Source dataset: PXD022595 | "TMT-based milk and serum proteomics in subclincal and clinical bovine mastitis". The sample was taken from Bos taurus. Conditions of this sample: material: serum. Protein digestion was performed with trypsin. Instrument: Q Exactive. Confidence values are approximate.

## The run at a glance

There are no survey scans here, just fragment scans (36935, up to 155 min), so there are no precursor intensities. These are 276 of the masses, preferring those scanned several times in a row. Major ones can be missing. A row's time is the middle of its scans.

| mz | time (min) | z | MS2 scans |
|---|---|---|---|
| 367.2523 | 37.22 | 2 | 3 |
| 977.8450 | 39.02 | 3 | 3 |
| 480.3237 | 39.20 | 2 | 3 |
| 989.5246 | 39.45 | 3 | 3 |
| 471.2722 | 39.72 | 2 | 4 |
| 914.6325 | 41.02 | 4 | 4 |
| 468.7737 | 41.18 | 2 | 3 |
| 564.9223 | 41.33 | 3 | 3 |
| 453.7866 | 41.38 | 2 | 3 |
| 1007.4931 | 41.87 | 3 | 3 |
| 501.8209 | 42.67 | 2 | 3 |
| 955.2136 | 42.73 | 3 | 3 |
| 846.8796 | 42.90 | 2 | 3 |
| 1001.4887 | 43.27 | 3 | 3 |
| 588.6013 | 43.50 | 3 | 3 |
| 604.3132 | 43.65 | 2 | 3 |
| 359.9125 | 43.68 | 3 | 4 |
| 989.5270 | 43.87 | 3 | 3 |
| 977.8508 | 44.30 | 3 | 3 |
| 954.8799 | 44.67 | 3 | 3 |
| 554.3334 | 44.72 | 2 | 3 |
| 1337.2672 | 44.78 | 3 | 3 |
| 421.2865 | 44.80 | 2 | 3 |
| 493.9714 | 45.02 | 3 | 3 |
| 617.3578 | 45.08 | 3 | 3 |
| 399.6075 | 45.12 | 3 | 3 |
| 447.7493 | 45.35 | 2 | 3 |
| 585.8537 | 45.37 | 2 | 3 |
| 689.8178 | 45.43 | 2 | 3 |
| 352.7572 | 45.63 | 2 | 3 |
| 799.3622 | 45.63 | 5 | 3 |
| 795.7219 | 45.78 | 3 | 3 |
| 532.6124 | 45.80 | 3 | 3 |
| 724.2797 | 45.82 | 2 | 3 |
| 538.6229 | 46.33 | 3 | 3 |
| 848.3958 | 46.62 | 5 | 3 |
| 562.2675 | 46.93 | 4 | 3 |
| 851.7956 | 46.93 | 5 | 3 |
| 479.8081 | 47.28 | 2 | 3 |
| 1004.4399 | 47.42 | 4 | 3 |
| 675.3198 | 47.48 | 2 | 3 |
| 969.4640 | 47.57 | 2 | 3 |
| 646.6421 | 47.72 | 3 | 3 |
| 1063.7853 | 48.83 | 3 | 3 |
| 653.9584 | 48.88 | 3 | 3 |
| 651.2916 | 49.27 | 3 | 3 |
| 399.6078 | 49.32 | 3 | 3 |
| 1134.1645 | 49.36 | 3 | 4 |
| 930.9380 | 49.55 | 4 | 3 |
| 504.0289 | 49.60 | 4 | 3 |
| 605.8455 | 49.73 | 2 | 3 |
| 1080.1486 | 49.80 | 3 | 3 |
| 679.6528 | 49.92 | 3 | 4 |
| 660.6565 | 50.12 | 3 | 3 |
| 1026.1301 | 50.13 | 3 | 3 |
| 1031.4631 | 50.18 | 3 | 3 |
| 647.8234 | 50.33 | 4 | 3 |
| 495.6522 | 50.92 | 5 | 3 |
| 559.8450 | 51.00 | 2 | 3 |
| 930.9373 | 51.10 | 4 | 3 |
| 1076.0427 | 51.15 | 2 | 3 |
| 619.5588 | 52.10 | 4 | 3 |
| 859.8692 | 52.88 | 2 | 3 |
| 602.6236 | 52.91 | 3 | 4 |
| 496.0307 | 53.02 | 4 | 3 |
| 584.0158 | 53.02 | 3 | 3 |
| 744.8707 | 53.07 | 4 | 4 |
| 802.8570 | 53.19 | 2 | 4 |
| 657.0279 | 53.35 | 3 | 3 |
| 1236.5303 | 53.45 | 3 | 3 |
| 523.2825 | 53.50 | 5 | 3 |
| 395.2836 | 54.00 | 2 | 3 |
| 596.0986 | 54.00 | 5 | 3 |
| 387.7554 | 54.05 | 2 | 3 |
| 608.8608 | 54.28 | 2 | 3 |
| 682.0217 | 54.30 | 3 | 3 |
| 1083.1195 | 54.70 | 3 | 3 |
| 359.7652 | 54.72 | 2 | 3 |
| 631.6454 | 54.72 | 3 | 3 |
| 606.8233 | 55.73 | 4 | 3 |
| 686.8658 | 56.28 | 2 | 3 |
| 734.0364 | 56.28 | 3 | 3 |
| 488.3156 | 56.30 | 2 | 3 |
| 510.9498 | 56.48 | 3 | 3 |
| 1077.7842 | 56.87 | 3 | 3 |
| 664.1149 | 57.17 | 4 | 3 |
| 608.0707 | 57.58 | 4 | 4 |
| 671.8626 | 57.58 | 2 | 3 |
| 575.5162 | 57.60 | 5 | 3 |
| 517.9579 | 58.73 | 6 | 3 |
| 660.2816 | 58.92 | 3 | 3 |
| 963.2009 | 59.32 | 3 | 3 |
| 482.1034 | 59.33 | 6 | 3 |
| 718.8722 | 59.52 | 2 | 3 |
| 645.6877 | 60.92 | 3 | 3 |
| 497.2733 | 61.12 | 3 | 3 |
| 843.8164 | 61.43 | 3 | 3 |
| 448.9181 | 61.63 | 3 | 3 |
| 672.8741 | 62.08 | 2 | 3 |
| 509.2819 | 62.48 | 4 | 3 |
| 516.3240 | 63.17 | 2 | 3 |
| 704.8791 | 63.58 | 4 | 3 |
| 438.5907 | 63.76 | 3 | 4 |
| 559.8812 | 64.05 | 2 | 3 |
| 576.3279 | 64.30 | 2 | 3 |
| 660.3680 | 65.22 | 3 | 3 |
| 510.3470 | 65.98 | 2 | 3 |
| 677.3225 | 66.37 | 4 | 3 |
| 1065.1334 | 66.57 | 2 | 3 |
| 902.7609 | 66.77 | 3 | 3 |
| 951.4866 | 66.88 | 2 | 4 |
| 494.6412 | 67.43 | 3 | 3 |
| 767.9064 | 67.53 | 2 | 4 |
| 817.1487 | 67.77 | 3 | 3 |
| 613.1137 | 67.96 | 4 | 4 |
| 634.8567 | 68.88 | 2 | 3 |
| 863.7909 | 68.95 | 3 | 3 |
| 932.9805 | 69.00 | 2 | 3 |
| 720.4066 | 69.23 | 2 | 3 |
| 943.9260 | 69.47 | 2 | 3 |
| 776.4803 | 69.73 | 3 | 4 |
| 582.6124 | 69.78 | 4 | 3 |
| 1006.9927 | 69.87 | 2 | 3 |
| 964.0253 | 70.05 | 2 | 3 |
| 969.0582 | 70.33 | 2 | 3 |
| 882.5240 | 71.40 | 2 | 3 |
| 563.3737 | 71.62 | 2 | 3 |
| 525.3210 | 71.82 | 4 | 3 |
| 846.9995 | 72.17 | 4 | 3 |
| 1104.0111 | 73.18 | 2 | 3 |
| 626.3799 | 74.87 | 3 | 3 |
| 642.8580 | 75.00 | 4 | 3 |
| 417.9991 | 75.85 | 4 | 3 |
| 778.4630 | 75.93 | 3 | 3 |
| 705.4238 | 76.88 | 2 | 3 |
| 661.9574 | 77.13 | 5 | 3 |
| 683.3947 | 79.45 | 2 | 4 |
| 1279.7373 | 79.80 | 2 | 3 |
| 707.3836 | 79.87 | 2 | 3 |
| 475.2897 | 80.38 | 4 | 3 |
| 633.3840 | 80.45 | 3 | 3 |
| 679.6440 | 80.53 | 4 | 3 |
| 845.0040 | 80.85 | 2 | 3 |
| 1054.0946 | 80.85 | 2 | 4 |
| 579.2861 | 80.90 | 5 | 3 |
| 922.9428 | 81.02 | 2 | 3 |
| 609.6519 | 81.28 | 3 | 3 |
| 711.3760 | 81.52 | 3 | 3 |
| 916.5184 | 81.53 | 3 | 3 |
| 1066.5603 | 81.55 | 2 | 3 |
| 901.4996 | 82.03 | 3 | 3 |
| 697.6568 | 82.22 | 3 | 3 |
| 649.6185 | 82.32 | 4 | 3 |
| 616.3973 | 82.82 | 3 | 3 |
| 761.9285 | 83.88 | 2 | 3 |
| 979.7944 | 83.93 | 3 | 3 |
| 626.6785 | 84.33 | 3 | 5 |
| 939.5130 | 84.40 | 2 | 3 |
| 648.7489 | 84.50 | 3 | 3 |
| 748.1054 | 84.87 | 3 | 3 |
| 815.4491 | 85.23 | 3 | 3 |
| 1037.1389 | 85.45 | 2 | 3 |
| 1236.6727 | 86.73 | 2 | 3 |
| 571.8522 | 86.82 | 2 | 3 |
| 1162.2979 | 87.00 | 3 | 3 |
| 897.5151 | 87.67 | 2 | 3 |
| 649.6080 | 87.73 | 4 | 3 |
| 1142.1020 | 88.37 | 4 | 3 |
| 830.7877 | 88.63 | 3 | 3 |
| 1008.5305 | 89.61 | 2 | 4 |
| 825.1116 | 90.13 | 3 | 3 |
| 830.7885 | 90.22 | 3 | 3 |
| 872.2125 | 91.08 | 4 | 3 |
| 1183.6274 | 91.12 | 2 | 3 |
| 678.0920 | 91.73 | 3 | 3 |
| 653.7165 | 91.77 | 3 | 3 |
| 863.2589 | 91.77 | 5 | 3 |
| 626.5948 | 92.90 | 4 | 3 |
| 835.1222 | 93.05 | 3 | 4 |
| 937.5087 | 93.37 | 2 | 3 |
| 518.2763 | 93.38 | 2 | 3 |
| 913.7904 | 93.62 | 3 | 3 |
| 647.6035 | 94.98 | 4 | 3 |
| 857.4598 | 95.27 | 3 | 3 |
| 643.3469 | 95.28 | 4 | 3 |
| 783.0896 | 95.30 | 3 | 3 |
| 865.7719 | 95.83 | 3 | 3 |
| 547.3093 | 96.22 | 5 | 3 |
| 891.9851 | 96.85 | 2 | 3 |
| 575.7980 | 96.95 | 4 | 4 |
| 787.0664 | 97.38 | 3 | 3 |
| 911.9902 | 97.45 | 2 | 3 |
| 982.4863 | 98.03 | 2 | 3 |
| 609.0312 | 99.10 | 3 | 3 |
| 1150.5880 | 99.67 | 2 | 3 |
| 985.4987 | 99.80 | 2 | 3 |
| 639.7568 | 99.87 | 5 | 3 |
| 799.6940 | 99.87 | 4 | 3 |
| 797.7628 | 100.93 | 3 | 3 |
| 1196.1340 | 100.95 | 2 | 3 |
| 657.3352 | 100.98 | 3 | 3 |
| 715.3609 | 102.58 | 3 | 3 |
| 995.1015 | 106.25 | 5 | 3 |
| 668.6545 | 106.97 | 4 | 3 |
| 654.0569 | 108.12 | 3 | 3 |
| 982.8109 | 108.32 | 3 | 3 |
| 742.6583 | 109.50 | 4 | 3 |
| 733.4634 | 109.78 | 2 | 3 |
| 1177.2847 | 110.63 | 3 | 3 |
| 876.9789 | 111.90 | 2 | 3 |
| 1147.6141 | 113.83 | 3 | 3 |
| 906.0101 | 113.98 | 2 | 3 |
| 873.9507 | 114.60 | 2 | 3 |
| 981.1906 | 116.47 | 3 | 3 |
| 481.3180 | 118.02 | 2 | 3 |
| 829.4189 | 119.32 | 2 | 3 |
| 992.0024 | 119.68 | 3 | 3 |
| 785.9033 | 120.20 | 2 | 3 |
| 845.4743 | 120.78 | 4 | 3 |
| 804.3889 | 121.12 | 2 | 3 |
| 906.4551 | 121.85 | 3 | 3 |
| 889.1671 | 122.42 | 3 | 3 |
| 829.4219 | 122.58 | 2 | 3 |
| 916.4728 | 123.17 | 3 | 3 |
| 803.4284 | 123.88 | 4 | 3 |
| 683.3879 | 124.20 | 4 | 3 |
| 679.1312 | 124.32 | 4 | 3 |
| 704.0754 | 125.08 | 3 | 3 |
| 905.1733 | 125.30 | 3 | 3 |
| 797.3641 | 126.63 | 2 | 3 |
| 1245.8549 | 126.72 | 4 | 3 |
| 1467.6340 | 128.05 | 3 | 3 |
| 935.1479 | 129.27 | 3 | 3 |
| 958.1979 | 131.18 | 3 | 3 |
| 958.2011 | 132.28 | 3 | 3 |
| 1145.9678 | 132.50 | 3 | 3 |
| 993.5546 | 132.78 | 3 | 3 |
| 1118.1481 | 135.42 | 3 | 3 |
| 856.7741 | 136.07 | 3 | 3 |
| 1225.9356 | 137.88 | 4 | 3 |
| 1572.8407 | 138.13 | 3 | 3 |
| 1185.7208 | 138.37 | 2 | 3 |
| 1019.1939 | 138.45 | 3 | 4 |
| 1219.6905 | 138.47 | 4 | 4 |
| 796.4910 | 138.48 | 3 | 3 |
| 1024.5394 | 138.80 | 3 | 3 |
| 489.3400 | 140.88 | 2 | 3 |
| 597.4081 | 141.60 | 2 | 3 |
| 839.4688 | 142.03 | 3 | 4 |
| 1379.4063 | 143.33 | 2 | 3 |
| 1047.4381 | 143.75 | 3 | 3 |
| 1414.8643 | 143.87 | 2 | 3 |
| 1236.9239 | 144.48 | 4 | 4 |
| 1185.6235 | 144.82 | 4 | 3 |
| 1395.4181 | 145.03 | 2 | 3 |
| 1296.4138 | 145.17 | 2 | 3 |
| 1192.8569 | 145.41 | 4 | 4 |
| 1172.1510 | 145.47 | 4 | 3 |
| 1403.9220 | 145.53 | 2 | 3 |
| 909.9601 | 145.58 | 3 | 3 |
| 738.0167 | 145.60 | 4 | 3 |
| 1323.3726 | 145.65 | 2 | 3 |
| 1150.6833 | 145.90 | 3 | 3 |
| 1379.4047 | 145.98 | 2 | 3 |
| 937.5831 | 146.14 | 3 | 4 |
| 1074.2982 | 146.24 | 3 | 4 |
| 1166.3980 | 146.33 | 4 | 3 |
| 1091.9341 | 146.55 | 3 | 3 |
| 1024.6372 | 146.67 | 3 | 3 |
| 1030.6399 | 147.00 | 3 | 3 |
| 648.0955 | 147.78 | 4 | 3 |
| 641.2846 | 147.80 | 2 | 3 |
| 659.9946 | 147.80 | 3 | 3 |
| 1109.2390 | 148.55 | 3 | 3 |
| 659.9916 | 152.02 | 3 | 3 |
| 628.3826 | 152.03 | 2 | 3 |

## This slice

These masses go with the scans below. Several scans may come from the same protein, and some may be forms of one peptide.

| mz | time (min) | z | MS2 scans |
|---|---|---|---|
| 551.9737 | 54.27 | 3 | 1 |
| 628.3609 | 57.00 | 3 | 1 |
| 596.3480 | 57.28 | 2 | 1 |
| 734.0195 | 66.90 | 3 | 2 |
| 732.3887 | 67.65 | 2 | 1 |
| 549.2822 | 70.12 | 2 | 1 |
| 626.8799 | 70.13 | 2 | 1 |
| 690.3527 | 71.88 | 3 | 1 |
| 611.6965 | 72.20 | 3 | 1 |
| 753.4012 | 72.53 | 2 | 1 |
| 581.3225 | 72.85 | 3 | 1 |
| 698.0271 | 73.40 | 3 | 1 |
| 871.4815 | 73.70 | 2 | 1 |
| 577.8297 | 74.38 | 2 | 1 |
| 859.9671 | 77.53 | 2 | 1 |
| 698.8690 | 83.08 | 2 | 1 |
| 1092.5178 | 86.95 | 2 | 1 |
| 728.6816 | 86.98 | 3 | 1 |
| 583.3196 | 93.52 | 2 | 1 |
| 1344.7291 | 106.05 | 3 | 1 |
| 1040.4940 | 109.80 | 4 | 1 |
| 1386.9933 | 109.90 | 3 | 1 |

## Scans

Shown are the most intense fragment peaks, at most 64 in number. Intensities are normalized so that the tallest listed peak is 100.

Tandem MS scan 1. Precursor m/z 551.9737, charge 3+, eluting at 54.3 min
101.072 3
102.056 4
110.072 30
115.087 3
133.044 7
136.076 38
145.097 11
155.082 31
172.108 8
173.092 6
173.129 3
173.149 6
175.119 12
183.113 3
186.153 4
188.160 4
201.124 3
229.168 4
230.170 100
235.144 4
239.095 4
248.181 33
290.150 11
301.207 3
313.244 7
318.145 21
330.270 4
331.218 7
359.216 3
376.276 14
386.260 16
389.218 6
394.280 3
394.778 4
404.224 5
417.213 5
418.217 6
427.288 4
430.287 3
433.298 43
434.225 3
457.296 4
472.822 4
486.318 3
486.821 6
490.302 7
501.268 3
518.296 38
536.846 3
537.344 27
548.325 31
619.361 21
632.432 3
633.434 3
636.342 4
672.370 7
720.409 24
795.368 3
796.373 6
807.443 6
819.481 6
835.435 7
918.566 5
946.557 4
Fragment ions: 376.276 y1; 433.298 y2; 548.325 y3; 619.361 y4; 720.409 y5; 819.481 y6; 518.296 b2; 672.370 b4; 835.435 b5; 418.217 b5++; 501.268 b2-NH3; 133.044 a1; 490.302 a2; 807.443 a5; 318.145 int(PGY); 417.213 int(PGYV); 136.076 imm Y; 230.170 tag ion
Best hit: C(+57.02)K(+229.16)PGYVTADGK(+229.16) [high]
From: Complement factor H (CFH, Q28085)

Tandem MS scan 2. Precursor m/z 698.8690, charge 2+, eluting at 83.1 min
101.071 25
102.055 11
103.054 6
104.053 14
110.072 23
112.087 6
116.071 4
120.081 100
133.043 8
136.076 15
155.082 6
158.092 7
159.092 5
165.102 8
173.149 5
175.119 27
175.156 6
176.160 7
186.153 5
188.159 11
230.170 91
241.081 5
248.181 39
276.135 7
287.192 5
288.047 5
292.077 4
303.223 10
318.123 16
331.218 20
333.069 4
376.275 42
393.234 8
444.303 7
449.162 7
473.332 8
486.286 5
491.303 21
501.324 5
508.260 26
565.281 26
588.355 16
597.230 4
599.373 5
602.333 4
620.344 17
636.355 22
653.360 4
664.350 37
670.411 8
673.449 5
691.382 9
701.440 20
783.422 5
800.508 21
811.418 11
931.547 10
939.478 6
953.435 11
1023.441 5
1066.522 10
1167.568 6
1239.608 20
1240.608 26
Fragment ions: 175.119 y1; 597.230 y4; 953.435 y8; 1066.522 y9; 331.218 b1; 444.303 b2; 501.324 b3; 588.355 b4; 701.440 b5; 800.508 b6; 931.547 b7; 158.092 y1-NH3; 318.123 y2-NH3; 449.162 y3-NH3; 303.223 a1; 473.332 a3; 673.449 a5; 104.053 imm M; 112.087 imm R-NH3; 133.043 imm C(cam); 230.170 tag ion
Best hit: (+229.16)-TLGSIVMMC(+57.02)R [high]
From: Complement factor H (CFH, Q28085)

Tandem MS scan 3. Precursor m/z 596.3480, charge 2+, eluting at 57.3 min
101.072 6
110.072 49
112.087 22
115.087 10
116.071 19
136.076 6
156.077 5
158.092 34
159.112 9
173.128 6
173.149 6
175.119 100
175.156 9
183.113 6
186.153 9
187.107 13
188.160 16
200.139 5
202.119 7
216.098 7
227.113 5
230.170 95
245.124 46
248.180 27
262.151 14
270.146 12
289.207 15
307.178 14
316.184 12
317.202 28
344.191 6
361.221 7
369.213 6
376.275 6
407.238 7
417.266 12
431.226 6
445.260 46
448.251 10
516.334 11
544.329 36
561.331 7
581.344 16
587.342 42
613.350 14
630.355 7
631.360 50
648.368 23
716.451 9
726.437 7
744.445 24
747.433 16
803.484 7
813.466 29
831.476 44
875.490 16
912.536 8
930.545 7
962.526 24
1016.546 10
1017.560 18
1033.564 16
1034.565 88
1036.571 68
Fragment ions: 262.151 y2; 361.221 y3; 448.251 y4; 561.331 y5; 648.368 y6; 747.433 y7; 875.490 y8; 317.202 b1; 445.260 b2; 544.329 b3; 631.360 b4; 744.445 b5; 831.476 b6; 930.545 b7; 245.124 y2-NH3; 344.191 y3-NH3; 431.226 y4-NH3; 630.355 y6-H2O; 613.350 b4-H2O; 726.437 b5-H2O; 813.466 b6-H2O; 912.536 b7-H2O; 289.207 a1; 417.266 a2; 516.334 a3; 716.451 a5; 803.484 a6; 587.342 precursor-H2O++; 159.112 int(VS-CO); 187.107 int(VS); 101.072 imm Q; 112.087 imm R-NH3; 230.170 tag ion
Best hit: (+229.16)-SQVSLSVRS [high]
From: Ig heavy chain variable region (A0A6B9SBI8)

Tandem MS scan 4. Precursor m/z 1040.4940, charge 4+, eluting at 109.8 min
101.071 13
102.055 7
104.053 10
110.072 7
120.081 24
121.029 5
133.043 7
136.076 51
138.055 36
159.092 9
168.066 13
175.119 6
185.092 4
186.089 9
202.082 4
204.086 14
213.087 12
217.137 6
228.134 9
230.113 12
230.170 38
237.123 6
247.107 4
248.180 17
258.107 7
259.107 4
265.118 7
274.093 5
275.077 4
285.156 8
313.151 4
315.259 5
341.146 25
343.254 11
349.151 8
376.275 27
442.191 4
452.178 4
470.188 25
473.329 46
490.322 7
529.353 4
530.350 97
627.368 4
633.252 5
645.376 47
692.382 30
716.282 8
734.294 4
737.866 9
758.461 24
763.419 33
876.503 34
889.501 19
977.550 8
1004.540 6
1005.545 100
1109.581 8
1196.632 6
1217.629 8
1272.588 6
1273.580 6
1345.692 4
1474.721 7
Fragment ions: 376.275 y1; 473.329 y2; 530.350 y3; 645.376 y4; 758.461 y5; 889.501 y6; 1109.581 y8; 343.254 b1; 490.322 b2; 692.382 b4; 763.419 b5; 876.503 b6; 1005.545 b7; 1217.629 b9; 1345.692 b10; 1474.721 b11; 627.368 y4-H2O; 315.259 a1; 977.550 a7; 185.092 int(PD-CO); 186.089 int(GQ); 202.082 int(NS); 213.087 int(PD); 228.134 int(QV); 230.113 int(QE-CO); 237.123 int(YT-CO); 247.107 int(YT-H2O); 258.107 int(QE); 265.118 int(YT); 285.156 int(GQV); 341.146 int(PDQ); 349.151 int(YGQ); 470.188 int(EPDQ); 633.252 int(PDQEY); 734.294 int(PDQEYT); 101.071 imm Q; 102.055 imm E; 104.053 imm M; 120.081 imm F; 133.043 imm C(cam); 136.076 imm Y; 230.170 tag ion
Best hit: (+229.16)-IFSDALEPDQEYTYGQVVQFEC(+57.02)NSGYMLDGPK(+229.16) [high]
From: Complement factor H (CFH, Q28085)

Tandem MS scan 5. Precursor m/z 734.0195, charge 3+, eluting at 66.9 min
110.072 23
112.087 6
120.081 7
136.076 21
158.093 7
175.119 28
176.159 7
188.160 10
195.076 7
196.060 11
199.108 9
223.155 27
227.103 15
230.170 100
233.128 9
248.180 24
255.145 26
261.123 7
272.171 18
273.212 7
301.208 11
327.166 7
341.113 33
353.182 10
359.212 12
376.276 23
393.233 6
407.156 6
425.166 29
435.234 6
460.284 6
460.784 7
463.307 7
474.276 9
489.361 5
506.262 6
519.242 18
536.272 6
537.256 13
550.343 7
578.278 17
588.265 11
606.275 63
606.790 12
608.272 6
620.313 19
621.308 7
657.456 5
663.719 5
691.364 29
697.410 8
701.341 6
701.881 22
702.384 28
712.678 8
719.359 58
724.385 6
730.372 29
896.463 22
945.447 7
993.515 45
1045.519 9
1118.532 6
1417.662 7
Fragment ions: 175.119 y1; 272.171 y2; 435.234 y3; 620.313 y5; 896.463 y7; 993.515 y8; 359.212 b1; 519.242 b2; 606.275 b3; 719.359 b4; 945.447 b6; 158.093 y1-NH3; 255.145 y2-NH3; 588.265 b3-H2O; 701.341 b4-H2O; 578.278 a3; 691.364 a4; 712.678 precursor-CH4SO+++; 112.087 imm R-NH3; 136.076 imm Y; 230.170 tag ion
Best hit: (+229.16)-EC(+57.02)SIPEM(+15.99)DPYLNAYPR [fairly high]
From: Complement factor H (CFH, Q28085)

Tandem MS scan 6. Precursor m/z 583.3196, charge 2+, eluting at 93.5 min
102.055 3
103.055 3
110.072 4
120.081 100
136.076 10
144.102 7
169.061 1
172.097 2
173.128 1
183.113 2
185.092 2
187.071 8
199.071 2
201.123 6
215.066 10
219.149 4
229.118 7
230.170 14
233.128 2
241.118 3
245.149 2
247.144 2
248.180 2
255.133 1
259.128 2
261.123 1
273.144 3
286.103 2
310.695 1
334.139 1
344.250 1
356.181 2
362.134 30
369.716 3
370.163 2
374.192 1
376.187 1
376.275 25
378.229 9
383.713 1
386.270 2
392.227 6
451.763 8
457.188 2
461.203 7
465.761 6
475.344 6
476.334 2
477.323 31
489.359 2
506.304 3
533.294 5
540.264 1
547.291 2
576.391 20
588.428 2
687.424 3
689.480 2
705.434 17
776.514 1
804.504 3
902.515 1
Fragment ions: 376.275 y1; 489.359 y2; 576.391 y3; 705.434 y4; 461.203 b4; 687.424 y4-H2O; 102.055 imm E; 230.170 tag ion
Best hit: AEIM(+15.99)ESIK(+229.16) [high]
From: Structural maintenance of chromosomes protein 1A (SMC1A, O97593)

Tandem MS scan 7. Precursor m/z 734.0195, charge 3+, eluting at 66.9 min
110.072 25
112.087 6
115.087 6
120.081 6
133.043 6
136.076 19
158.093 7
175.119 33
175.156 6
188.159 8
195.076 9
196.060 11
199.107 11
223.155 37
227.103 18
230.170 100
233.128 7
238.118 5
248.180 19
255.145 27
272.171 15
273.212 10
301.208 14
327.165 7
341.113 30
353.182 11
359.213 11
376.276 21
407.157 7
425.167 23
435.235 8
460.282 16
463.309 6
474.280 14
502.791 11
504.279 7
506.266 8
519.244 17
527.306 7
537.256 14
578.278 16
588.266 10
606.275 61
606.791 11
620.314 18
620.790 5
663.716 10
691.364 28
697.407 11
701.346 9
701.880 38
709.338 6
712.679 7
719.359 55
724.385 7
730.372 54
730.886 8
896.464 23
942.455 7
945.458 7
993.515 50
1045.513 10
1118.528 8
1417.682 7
The same precursor as scan 5 and at about the same time. Shared peaks include scan 5's b4, b6, y1, y2, y3, y5, y7 and y8.
Fragment ions: 175.119 y1; 272.171 y2; 435.235 y3; 620.314 y5; 896.464 y7; 993.515 y8; 359.213 b1; 519.244 b2; 606.275 b3; 719.359 b4; 945.458 b6; 158.093 y1-NH3; 255.145 y2-NH3; 1417.682 y12-CH4SO; 588.266 b3-H2O; 701.346 b4-H2O; 578.278 a3; 691.364 a4; 712.679 precursor-CH4SO+++; 112.087 imm R-NH3; 133.043 imm C(cam); 136.076 imm Y; 230.170 tag ion
Best hit: (+229.16)-EC(+57.02)SIPEM(+15.99)DPYLNAYPR [fairly high]
From: Complement factor H (CFH, Q28085)

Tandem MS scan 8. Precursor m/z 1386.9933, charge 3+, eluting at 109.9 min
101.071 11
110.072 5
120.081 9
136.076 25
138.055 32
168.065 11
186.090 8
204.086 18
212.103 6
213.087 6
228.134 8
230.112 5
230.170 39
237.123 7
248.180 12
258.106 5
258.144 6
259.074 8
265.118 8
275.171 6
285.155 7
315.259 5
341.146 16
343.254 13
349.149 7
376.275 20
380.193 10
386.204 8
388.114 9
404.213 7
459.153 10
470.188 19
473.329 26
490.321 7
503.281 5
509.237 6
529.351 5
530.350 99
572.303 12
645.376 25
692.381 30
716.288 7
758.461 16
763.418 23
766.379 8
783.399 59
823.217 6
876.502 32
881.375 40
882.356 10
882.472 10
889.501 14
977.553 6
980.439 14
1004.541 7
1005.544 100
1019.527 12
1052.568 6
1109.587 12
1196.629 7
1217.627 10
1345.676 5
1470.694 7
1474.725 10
The same neutral mass as scan 4, at another charge and at about the same time. Recurring here: scan 4's b11, y1, y2, y3, y4, y5, y6 and y8.
Fragment ions: 376.275 y1; 473.329 y2; 530.350 y3; 645.376 y4; 758.461 y5; 889.501 y6; 1052.568 y7; 1109.587 y8; 1196.629 y9; 1470.694 y11; 343.254 b1; 490.321 b2; 692.381 b4; 763.418 b5; 876.502 b6; 1005.544 b7; 1217.627 b9; 1345.676 b10; 1474.725 b11; 315.259 a1; 977.553 a7; 213.087 int(PD); 228.134 int(QV); 230.112 int(QE-CO); 237.123 int(YT-CO); 258.106 int(QE); 265.118 int(YT); 285.155 int(GQV); 341.146 int(PDQ); 349.149 int(YGQ); 470.188 int(EPDQ); 101.071 imm Q; 120.081 imm F; 136.076 imm Y; 230.170 tag ion
Best hit: (+229.16)-IFSDALEPDQEYTYGQVVQFEC(+57.02)NSGYMLDGPK(+229.16) [high]
From: Complement factor H (CFH, Q28085)

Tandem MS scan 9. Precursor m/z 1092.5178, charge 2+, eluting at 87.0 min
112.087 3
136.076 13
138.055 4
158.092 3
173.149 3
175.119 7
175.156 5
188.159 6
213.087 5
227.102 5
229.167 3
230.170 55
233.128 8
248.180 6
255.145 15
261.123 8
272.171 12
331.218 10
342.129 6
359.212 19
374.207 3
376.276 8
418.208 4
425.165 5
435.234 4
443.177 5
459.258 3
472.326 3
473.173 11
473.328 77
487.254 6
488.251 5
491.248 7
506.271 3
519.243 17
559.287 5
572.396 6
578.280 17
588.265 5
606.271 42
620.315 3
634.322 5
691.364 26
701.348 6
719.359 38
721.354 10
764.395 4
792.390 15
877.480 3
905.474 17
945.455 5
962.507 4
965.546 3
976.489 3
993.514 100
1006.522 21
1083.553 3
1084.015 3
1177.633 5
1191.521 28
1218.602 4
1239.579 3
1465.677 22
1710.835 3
Against scan 5, the neutral mass is about 16.02 Da lighter. Shared peaks include that scan's b3, b4, b6, y1, y2, y3, y5 and y8.
Fragment ions: 175.119 y1; 272.171 y2; 435.234 y3; 506.271 y4; 620.315 y5; 993.514 y8; 1239.579 y10; 1465.677 y12; 359.212 b1; 519.243 b2; 606.271 b3; 719.359 b4; 945.455 b6; 1191.521 b8; 158.092 y1-NH3; 255.145 y2-NH3; 418.208 y3-NH3; 976.489 y8-NH3; 588.265 b3-H2O; 701.348 b4-H2O; 331.218 a1; 491.248 a2; 578.280 a3; 691.364 a4; 213.087 int(DP); 227.102 int(PE); 233.128 int(PY-CO); 261.123 int(PY); 374.207 int(PYL); 473.173 int(PEMD); 488.251 int(PYLN); 559.287 int(PYLNA); 112.087 imm R-NH3; 136.076 imm Y; 230.170 tag ion
Best hit: (+229.16)-EC(+57.02)SIPEMDPYLNAYPR [high]
From: Complement factor H (CFH, Q28085)

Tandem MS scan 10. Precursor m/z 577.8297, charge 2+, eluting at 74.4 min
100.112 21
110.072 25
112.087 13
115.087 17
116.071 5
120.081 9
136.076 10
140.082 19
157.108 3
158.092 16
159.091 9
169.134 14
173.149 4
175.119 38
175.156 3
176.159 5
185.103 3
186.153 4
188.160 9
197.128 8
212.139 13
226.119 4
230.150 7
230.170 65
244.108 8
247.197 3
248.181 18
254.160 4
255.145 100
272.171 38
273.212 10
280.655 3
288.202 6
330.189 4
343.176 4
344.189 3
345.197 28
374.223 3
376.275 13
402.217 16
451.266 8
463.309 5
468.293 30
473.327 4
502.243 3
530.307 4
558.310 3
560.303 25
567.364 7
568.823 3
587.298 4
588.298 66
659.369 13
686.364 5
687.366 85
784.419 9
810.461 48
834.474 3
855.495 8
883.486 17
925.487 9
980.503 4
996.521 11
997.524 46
Fragment ions: 175.119 y1; 272.171 y2; 468.293 y4; 567.364 y5; 810.461 y7; 345.197 b1; 402.217 b2; 588.298 b3; 687.366 b4; 784.419 b5; 883.486 b6; 157.108 y1-H2O; 158.092 y1-NH3; 254.160 y2-H2O; 255.145 y2-NH3; 451.266 y4-NH3; 374.223 a2; 560.303 a3; 659.369 a4; 855.495 a6; 568.823 precursor-H2O++; 169.134 int(VP-CO); 197.128 int(VP); 244.108 int(GW); 343.176 int(GWV); 112.087 imm R-NH3; 159.091 imm W; 230.170 tag ion
Best hit: (+229.16)-DGWVPVPR [high]
From: Complement factor H (CFH, Q28085)

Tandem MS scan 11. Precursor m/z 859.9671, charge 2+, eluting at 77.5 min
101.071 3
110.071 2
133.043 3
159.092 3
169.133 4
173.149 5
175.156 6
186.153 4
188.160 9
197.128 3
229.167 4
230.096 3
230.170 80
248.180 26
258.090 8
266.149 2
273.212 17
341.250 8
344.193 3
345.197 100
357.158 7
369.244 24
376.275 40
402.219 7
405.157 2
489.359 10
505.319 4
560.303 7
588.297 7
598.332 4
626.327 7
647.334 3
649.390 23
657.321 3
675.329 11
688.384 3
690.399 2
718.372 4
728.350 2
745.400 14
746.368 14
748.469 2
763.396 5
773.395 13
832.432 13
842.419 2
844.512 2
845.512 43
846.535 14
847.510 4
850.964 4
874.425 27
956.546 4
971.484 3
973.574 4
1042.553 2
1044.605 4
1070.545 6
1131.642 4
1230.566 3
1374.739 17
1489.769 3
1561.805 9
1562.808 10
Fragment ions: 376.275 y1; 489.359 y2; 649.390 y3; 845.512 y5; 973.574 y6; 1044.605 y7; 1131.642 y8; 1374.739 y10; 345.197 b1; 402.219 b2; 588.297 b3; 675.329 b4; 746.368 b5; 874.425 b6; 971.484 b7; 1070.545 b8; 1230.566 b9; 956.546 y6-NH3; 657.321 b4-H2O; 728.350 b5-H2O; 560.303 a3; 647.334 a4; 718.372 a5; 1042.553 a8; 850.964 precursor-H2O++; 169.133 int(PV-CO); 197.128 int(PV); 357.158 int(PVC(+57.02)); 101.071 imm Q; 133.043 imm C(cam); 159.092 imm W; 230.170 tag ion
Best hit: (+229.16)-N(+0.98)GWSAQPVC(+57.02)IK(+229.16) [high]
From: Complement factor H (CFH, Q28085)

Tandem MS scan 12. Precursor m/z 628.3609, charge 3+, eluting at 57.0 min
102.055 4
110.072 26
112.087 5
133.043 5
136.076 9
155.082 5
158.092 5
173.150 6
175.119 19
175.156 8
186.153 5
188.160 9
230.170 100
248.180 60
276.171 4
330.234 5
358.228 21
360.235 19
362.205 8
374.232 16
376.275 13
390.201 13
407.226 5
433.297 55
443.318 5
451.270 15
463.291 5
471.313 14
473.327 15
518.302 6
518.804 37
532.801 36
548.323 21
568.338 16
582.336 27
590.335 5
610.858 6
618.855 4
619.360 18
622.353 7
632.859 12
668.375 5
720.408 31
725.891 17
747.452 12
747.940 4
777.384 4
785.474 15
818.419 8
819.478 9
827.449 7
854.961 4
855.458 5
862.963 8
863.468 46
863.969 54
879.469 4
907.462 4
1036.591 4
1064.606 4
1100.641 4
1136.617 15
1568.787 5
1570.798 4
Compared with scan 1, this peptide measures about 229.16 Da heavier. Shared peaks include that scan's y1, y2, y3, y4, y5 and y6. Shifted by that mass, divided by the ion's charge: that scan's b2 to 747.452, b5++ to 532.801.
Fragment ions: 376.275 y1; 433.297 y2; 548.323 y3; 619.360 y4; 720.408 y5; 819.478 y6; 1136.617 y9; 390.201 b1; 747.452 b2; 374.232 b2++; 451.270 b4++; 532.801 b5++; 582.336 b6++; 632.859 b7++; 668.375 b8++; 725.891 b9++; 362.205 a1; 622.353 precursor-H2O+++; 133.043 imm C(cam); 136.076 imm Y; 230.170 tag ion
Best hit: (+229.16)-C(+57.02)K(+229.16)PGYVTADGK(+229.16) [high]
From: Complement factor H (CFH, Q28085)

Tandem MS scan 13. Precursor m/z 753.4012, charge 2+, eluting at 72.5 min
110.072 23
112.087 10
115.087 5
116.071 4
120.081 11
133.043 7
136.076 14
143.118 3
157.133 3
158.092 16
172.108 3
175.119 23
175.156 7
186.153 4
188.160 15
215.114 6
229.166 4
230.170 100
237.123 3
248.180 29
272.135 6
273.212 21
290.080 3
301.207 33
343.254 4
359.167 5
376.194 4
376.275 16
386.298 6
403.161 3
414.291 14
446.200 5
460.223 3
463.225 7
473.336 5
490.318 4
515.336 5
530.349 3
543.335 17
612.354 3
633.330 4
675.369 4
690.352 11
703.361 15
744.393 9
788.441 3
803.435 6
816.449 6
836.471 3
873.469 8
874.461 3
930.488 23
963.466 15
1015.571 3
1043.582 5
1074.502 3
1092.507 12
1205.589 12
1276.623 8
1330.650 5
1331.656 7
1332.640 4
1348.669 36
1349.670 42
Fragment ions: 376.194 y4; 633.330 y7; 690.352 y8; 803.435 y9; 963.466 y10; 1092.507 y11; 1205.589 y12; 301.207 b1; 414.291 b2; 543.335 b3; 703.361 b4; 816.449 b5; 873.469 b6; 272.135 y3-NH3; 359.167 y4-NH3; 1074.502 y11-H2O; 273.212 a1; 386.298 a2; 515.336 a3; 675.369 a4; 744.393 precursor-H2O++; 403.161 int(LEC(+57.02)); 112.087 imm R-NH3; 133.043 imm C(cam); 230.170 tag ion
Best hit: (+229.16)-ALEC(+57.02)LGSIGSRGG [high]
From: Ig heavy chain variable region (A0A6B9SBI8)

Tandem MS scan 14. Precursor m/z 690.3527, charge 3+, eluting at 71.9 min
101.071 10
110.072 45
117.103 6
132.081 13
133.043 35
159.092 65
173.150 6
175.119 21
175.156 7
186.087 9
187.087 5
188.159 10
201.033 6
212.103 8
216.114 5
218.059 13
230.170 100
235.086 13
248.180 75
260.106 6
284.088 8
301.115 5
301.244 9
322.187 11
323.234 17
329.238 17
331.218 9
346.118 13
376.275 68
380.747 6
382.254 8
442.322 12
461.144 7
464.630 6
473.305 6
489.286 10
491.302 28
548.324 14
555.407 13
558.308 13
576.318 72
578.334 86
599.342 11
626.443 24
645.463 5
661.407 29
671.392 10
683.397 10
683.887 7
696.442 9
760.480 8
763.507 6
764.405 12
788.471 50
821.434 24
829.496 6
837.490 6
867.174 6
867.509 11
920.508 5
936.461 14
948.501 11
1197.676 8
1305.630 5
Fragment ions: 376.275 y1; 491.302 y2; 578.334 y3; 821.434 y5; 936.461 y6; 331.218 b1; 489.286 b3; 576.318 b4; 788.471 b6; 948.501 b7; 1305.630 b11; 558.308 b4-H2O; 671.392 b5-H2O; 548.324 a4; 760.480 a6; 920.508 a7; 186.087 int(GQ); 218.059 int(C(+57.02)G); 260.106 int(VC(+57.02)); 301.115 int(GQD); 346.118 int(C(+57.02)GQ); 461.144 int(C(+57.02)GQD); 101.071 imm Q; 133.043 imm C(cam); 159.092 imm W; 230.170 tag ion
Best hit: (+229.16)-TTGSIVC(+57.02)GQDGWSDK(+229.16) [high]
From: Complement factor H (CFH, Q28085)

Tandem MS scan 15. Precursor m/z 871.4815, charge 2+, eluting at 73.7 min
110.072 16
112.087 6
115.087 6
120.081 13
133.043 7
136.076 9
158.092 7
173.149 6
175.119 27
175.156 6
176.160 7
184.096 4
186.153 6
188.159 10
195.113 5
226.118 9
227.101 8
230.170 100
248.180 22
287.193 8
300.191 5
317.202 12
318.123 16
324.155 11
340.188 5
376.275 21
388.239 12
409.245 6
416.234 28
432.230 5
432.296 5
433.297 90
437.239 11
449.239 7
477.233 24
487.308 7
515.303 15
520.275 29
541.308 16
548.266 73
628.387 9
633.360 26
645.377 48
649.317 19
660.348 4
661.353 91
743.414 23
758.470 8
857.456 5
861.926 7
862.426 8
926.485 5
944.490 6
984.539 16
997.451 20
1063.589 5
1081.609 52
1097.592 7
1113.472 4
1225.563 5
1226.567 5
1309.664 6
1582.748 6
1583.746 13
Fragment ions: 376.275 y1; 433.297 y2; 645.377 y4; 1081.609 y8; 541.308 y8++; 317.202 b1; 477.233 b2; 548.266 b3; 661.353 b4; 1097.592 b8; 1309.664 b10; 1063.589 y8-H2O; 449.239 a2; 520.275 a3; 633.360 a4; 195.113 int(PP); 227.101 int(PE); 324.155 int(PPE); 340.188 int(PEL); 437.239 int(LPPE); 649.317 int(PPELPN(+0.98)); 133.043 imm C(cam); 230.170 tag ion
Best hit: (+229.16)-SC(+57.02)ALPPELPN(+0.98)GK(+229.16) [high]
From: Complement factor H (CFH, Q28085)

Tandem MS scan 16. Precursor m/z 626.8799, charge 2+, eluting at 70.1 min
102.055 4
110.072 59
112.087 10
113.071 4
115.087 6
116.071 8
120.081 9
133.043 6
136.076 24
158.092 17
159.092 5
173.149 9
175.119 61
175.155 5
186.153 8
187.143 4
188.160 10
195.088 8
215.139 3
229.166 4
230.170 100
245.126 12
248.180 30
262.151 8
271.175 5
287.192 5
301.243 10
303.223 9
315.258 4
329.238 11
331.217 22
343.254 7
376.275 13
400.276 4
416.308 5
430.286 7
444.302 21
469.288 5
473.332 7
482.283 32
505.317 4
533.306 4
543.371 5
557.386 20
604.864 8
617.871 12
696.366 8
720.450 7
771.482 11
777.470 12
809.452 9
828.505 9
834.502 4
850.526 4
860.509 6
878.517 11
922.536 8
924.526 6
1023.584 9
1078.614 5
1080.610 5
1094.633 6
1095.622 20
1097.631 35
Fragment ions: 175.119 y1; 482.283 y4; 924.526 y8; 329.238 b1; 430.286 b2; 543.371 b3; 771.482 b5; 828.505 b6; 158.092 y1-NH3; 271.175 y2-NH3; 301.243 a1; 617.871 precursor-H2O++; 110.072 imm H; 112.087 imm R-NH3; 230.170 tag ion
Best hit: (+229.16)-VTILDGHLR [fairly high]
From: Conglutinin (CGN1, P23805)
Probably mixed in: (+229.16)-TIIYGSTIR [z=2] - 444.302 b2; 533.306 y5; 557.386 b3; 696.366 y6; 720.450 b4; 777.470 b5; 809.452 y7; 922.536 y8

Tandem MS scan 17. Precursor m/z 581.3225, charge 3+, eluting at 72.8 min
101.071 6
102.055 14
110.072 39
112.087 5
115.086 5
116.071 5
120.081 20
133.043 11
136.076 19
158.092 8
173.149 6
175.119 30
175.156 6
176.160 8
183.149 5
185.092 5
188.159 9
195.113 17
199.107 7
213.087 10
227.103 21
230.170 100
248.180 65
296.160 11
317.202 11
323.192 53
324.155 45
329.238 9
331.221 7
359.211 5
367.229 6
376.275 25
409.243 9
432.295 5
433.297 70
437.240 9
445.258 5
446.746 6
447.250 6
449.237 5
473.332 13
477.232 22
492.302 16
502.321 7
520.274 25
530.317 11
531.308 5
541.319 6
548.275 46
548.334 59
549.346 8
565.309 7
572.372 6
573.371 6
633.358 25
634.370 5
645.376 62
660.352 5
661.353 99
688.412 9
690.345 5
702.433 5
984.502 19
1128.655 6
The same neutral mass as scan 15, in a different charge state. The peaks in common include that scan's b1, b2, b4, y1, y2 and y4.
Fragment ions: 376.275 y1; 433.297 y2; 645.376 y4; 323.192 y4++; 317.202 b1; 477.232 b2; 661.353 b4; 984.502 b7; 449.237 a2; 520.274 a3; 633.358 a4; 185.092 int(PN(+0.98)-CO); 195.113 int(PP); 199.107 int(PE-CO); 213.087 int(PN(+0.98)); 227.103 int(PE); 324.155 int(PPE); 437.240 int(LPPE); 102.055 imm E; 133.043 imm C(cam); 230.170 tag ion
Best hit: (+229.16)-SC(+57.02)ALPPELPN(+0.98)GK(+229.16) [high]
From: Complement factor H (CFH, Q28085)

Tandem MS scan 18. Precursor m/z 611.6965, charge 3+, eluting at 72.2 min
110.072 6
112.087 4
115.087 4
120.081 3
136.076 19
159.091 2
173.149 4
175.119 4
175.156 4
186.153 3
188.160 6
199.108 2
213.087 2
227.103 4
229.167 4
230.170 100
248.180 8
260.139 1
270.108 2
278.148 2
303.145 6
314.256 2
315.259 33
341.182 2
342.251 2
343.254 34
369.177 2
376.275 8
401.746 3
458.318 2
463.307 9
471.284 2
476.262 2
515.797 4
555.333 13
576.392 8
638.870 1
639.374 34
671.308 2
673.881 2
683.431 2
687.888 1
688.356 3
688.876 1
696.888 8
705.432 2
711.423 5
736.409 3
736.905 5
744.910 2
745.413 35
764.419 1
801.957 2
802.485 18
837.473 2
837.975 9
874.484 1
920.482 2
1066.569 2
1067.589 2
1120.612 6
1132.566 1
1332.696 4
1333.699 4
Fragment ions: 376.275 y1; 463.307 y2; 576.392 y3; 705.432 y4; 802.485 y5; 401.746 y5++; 639.374 y9++; 696.888 y10++; 745.413 y11++; 343.254 b1; 555.333 b3; 711.423 b5; 874.484 b6; 515.797 b7++; 471.284 y6-NH3++; 687.888 y10-H2O++; 736.409 y11-H2O++; 736.905 y11-NH3++; 315.259 a1; 683.431 a5; 199.108 int(PE-CO); 213.087 int(PN(+0.98)); 227.103 int(PE); 270.108 int(PN(+0.98)G); 369.177 int(PN(+0.98)GV); 476.262 int(GVYR); 112.087 imm R-NH3; 136.076 imm Y; 230.170 tag ion
Best hit: (+229.16)-IPN(+0.98)GVYRPELSK(+229.16) selected as M+1 [fairly high]
From: Complement factor H (CFH, Q28085)

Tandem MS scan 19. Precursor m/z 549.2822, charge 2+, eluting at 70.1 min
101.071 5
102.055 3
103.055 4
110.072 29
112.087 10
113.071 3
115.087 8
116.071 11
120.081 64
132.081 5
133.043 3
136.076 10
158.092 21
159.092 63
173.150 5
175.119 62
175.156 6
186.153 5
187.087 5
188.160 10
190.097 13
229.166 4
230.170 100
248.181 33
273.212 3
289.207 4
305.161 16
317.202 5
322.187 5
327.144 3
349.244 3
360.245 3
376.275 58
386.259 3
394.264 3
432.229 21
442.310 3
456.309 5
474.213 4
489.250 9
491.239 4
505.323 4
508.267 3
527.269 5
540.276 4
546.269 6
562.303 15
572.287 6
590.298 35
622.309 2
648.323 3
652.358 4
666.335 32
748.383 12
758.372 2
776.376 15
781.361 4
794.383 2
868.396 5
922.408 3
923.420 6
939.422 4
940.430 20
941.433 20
Fragment ions: 175.119 y1; 322.187 y2; 508.267 y3; 305.161 y4++; 666.335 y5; 781.361 y6; 317.202 b1; 432.229 b2; 489.250 b3; 590.298 b4; 776.376 b5; 158.092 y1-NH3; 491.239 y3-NH3; 648.323 y5-H2O; 572.287 b4-H2O; 758.372 b5-H2O; 289.207 a1; 562.303 a4; 748.383 a5; 540.276 precursor-H2O++; 112.087 imm R-NH3; 120.081 imm F; 159.092 imm W; 230.170 tag ion
Best hit: (+229.16)-SDGTWFR [high]
From: Complement factor H (CFH, Q28085)

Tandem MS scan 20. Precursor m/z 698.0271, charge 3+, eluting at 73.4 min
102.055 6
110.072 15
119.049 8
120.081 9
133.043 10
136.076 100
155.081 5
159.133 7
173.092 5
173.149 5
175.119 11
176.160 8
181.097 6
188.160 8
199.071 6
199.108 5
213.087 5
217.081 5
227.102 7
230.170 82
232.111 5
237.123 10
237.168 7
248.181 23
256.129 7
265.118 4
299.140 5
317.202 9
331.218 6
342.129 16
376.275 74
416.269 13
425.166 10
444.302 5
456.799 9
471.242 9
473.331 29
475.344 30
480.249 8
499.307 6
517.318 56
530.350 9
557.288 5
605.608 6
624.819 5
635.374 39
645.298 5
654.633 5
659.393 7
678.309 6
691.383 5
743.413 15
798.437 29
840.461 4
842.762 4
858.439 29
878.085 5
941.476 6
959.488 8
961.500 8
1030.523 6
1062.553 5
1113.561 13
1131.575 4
Fragment ions: 376.275 y1; 475.344 y2; 635.374 y3; 798.437 y4; 961.500 y5; 1062.553 y6; 317.202 b1; 416.269 b2; 517.318 b3; 743.413 b5; 858.439 b6; 959.488 b7; 1030.523 b8; 1131.575 b9; 499.307 b3-H2O; 941.476 b7-H2O; 1113.561 b9-H2O; 155.081 int(TA-H2O); 173.092 int(TA); 181.097 int(TP-H2O); 199.071 int(DT-H2O); 199.108 int(TP); 217.081 int(DT); 227.102 int(PE); 237.123 int(TY-CO); 265.118 int(TY); 342.129 int(PED); 102.055 imm E; 133.043 imm C(cam); 136.076 imm Y; 230.170 tag ion
Best hit: (+229.16)-SVTPEDTATYYC(+57.02)VK(+229.16) [high]
From: Ig heavy chain variable region (A0A6B9SBI8)

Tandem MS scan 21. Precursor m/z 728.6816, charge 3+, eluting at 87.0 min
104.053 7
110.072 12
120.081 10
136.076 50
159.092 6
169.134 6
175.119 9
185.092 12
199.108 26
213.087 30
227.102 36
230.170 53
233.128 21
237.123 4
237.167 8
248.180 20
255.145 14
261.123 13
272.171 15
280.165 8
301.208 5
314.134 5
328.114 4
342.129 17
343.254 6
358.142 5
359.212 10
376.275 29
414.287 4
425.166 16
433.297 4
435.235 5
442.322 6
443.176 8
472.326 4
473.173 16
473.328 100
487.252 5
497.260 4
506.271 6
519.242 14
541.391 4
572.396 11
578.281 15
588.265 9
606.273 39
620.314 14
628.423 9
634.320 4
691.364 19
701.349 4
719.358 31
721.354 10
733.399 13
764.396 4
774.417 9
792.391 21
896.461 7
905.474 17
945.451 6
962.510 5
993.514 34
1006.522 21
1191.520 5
The same neutral mass as scan 9, at another charge and at about the same time. The peaks in common include that scan's b6, b8, y1, y2, y3, y4, y5 and y8.
Fragment ions: 175.119 y1; 272.171 y2; 435.235 y3; 506.271 y4; 620.314 y5; 733.399 y6; 896.461 y7; 993.514 y8; 497.260 y8++; 359.212 b1; 519.242 b2; 606.273 b3; 719.358 b4; 945.451 b6; 1191.520 b8; 255.145 y2-NH3; 588.265 b3-H2O; 701.349 b4-H2O; 578.281 a3; 691.364 a4; 358.142 int(PEM); 473.173 int(PEMD); 104.053 imm M; 136.076 imm Y; 230.170 tag ion
Best hit: (+229.16)-EC(+57.02)SIPEMDPYLNAYPR [high]
From: Complement factor H (CFH, Q28085)

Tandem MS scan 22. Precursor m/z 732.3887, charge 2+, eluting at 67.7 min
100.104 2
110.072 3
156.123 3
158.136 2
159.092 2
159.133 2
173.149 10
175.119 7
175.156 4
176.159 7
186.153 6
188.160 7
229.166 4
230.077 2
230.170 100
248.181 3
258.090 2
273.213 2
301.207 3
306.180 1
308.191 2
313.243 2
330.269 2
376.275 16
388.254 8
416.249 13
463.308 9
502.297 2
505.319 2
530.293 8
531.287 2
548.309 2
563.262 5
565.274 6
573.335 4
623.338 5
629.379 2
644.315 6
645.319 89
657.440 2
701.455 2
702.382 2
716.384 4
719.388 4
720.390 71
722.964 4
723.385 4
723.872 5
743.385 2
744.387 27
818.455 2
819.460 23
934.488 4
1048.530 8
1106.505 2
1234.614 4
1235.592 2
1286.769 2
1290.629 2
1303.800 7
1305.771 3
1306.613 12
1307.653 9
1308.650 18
Fragment ions: 376.275 y1; 463.308 y2; 623.338 y3; 720.390 y4; 819.460 y5; 934.488 y6; 1048.530 y7; 416.249 b1; 530.293 b2; 645.319 b3; 744.387 b4; 702.382 y4-H2O; 388.254 a1; 502.297 a2; 723.385 precursor-H2O++; 723.872 precursor-NH3++; 230.077 int(ND); 258.090 int(PC(+57.02)); 159.092 imm W; 230.170 tag ion
Best hit: (+229.16)-WNDVPC(+57.02)SK(+229.16) [high]
From: Conglutinin (CGN1, P23805)

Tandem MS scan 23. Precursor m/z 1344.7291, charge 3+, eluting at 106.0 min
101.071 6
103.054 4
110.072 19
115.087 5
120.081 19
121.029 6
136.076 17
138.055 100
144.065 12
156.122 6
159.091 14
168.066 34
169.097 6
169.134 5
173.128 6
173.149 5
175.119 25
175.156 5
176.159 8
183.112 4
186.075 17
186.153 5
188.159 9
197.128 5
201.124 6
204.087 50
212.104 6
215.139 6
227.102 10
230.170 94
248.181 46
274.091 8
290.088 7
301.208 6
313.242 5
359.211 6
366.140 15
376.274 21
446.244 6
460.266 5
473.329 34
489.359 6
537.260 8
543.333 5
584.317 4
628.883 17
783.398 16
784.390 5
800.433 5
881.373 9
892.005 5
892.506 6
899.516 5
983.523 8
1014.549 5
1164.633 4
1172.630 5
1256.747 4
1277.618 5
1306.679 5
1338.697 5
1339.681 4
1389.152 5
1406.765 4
Fragment ions: 175.119 y1; 460.266 y3; 359.211 b1; 446.244 b2; 800.433 b6; 628.883 b8++; 1164.633 b18-NH3++; 101.071 imm Q; 120.081 imm F; 136.076 imm Y; 159.091 imm W; 230.170 tag ion
Best hit: (+229.16)-ESGPSLVK(+229.16)PSQTLSLTC(+57.02)TVSGFSLNSYAVTWVR selected as M+2 [fairly high]
From: Ig heavy chain variable region (A0A6B9SBI8)

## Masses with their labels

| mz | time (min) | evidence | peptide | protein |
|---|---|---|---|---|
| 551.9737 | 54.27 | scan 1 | C(+57.02)K(+229.16)PGYVTADGK(+229.16) | CFH |
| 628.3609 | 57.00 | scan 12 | (+229.16)-C(+57.02)K(+229.16)PGYVTADGK(+229.16) | CFH |
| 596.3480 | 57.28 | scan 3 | (+229.16)-SQVSLSVRS | Ig heavy chain variable region (A0A6B9SBI8) |
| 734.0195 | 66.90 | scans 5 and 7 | (+229.16)-EC(+57.02)SIPEM(+15.99)DPYLNAYPR | CFH |
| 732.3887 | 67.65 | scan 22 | (+229.16)-WNDVPC(+57.02)SK(+229.16) | CGN1 |
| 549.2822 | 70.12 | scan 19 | (+229.16)-SDGTWFR | CFH |
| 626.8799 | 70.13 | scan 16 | (+229.16)-VTILDGHLR | CGN1 |
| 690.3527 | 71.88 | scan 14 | (+229.16)-TTGSIVC(+57.02)GQDGWSDK(+229.16) | CFH |
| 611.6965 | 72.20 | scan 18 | (+229.16)-IPN(+0.98)GVYRPELSK(+229.16) selected as M+1 | CFH |
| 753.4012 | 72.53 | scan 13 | (+229.16)-ALEC(+57.02)LGSIGSRGG | Ig heavy chain variable region (A0A6B9SBI8) |
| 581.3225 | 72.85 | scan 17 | (+229.16)-SC(+57.02)ALPPELPN(+0.98)GK(+229.16) | CFH |
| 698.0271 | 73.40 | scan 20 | (+229.16)-SVTPEDTATYYC(+57.02)VK(+229.16) | Ig heavy chain variable region (A0A6B9SBI8) |
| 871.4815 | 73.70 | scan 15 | (+229.16)-SC(+57.02)ALPPELPN(+0.98)GK(+229.16) | CFH |
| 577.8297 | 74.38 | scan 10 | (+229.16)-DGWVPVPR | CFH |
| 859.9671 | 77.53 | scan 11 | (+229.16)-N(+0.98)GWSAQPVC(+57.02)IK(+229.16) | CFH |
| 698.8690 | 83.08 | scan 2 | (+229.16)-TLGSIVMMC(+57.02)R | CFH |
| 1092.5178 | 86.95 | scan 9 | (+229.16)-EC(+57.02)SIPEMDPYLNAYPR | CFH |
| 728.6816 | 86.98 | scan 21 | (+229.16)-EC(+57.02)SIPEMDPYLNAYPR | CFH |
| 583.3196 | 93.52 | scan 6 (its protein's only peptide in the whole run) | AEIM(+15.99)ESIK(+229.16) | SMC1A (rests on one peptide) |
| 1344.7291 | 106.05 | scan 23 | (+229.16)-ESGPSLVK(+229.16)PSQTLSLTC(+57.02)TVSGFSLNSYAVTWVR selected as M+2 | Ig heavy chain variable region (A0A6B9SBI8) |
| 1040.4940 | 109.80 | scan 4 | (+229.16)-IFSDALEPDQEYTYGQVVQFEC(+57.02)NSGYMLDGPK(+229.16) | CFH |
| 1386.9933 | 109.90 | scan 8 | (+229.16)-IFSDALEPDQEYTYGQVVQFEC(+57.02)NSGYMLDGPK(+229.16) | CFH |

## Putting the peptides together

- Scans 1, 2, 4, 5, 7, 8, 9, 10, 11, 12, 14, 15, 17, 18, 19 and 21: 10 peptides of Complement factor H (CFH, Q28085). These scans cover residues 58-67, 157-188, 272-283, 312-319, 475-485, 495-505, 519-525, 545-559, 566-581 and 628-639 of its 1236 residues.
- Scans 3, 13, 20 and 23: 4 peptides of Ig heavy chain variable region (A0A6B9SBI8). These scans cover residues 6-38, 44-56 and 76-97 of its 131 residues.
- Scans 16 and 22: 2 peptides of Conglutinin (CGN1, P23805). These scans cover residues 225-233 and 356-363 of its 371 residues.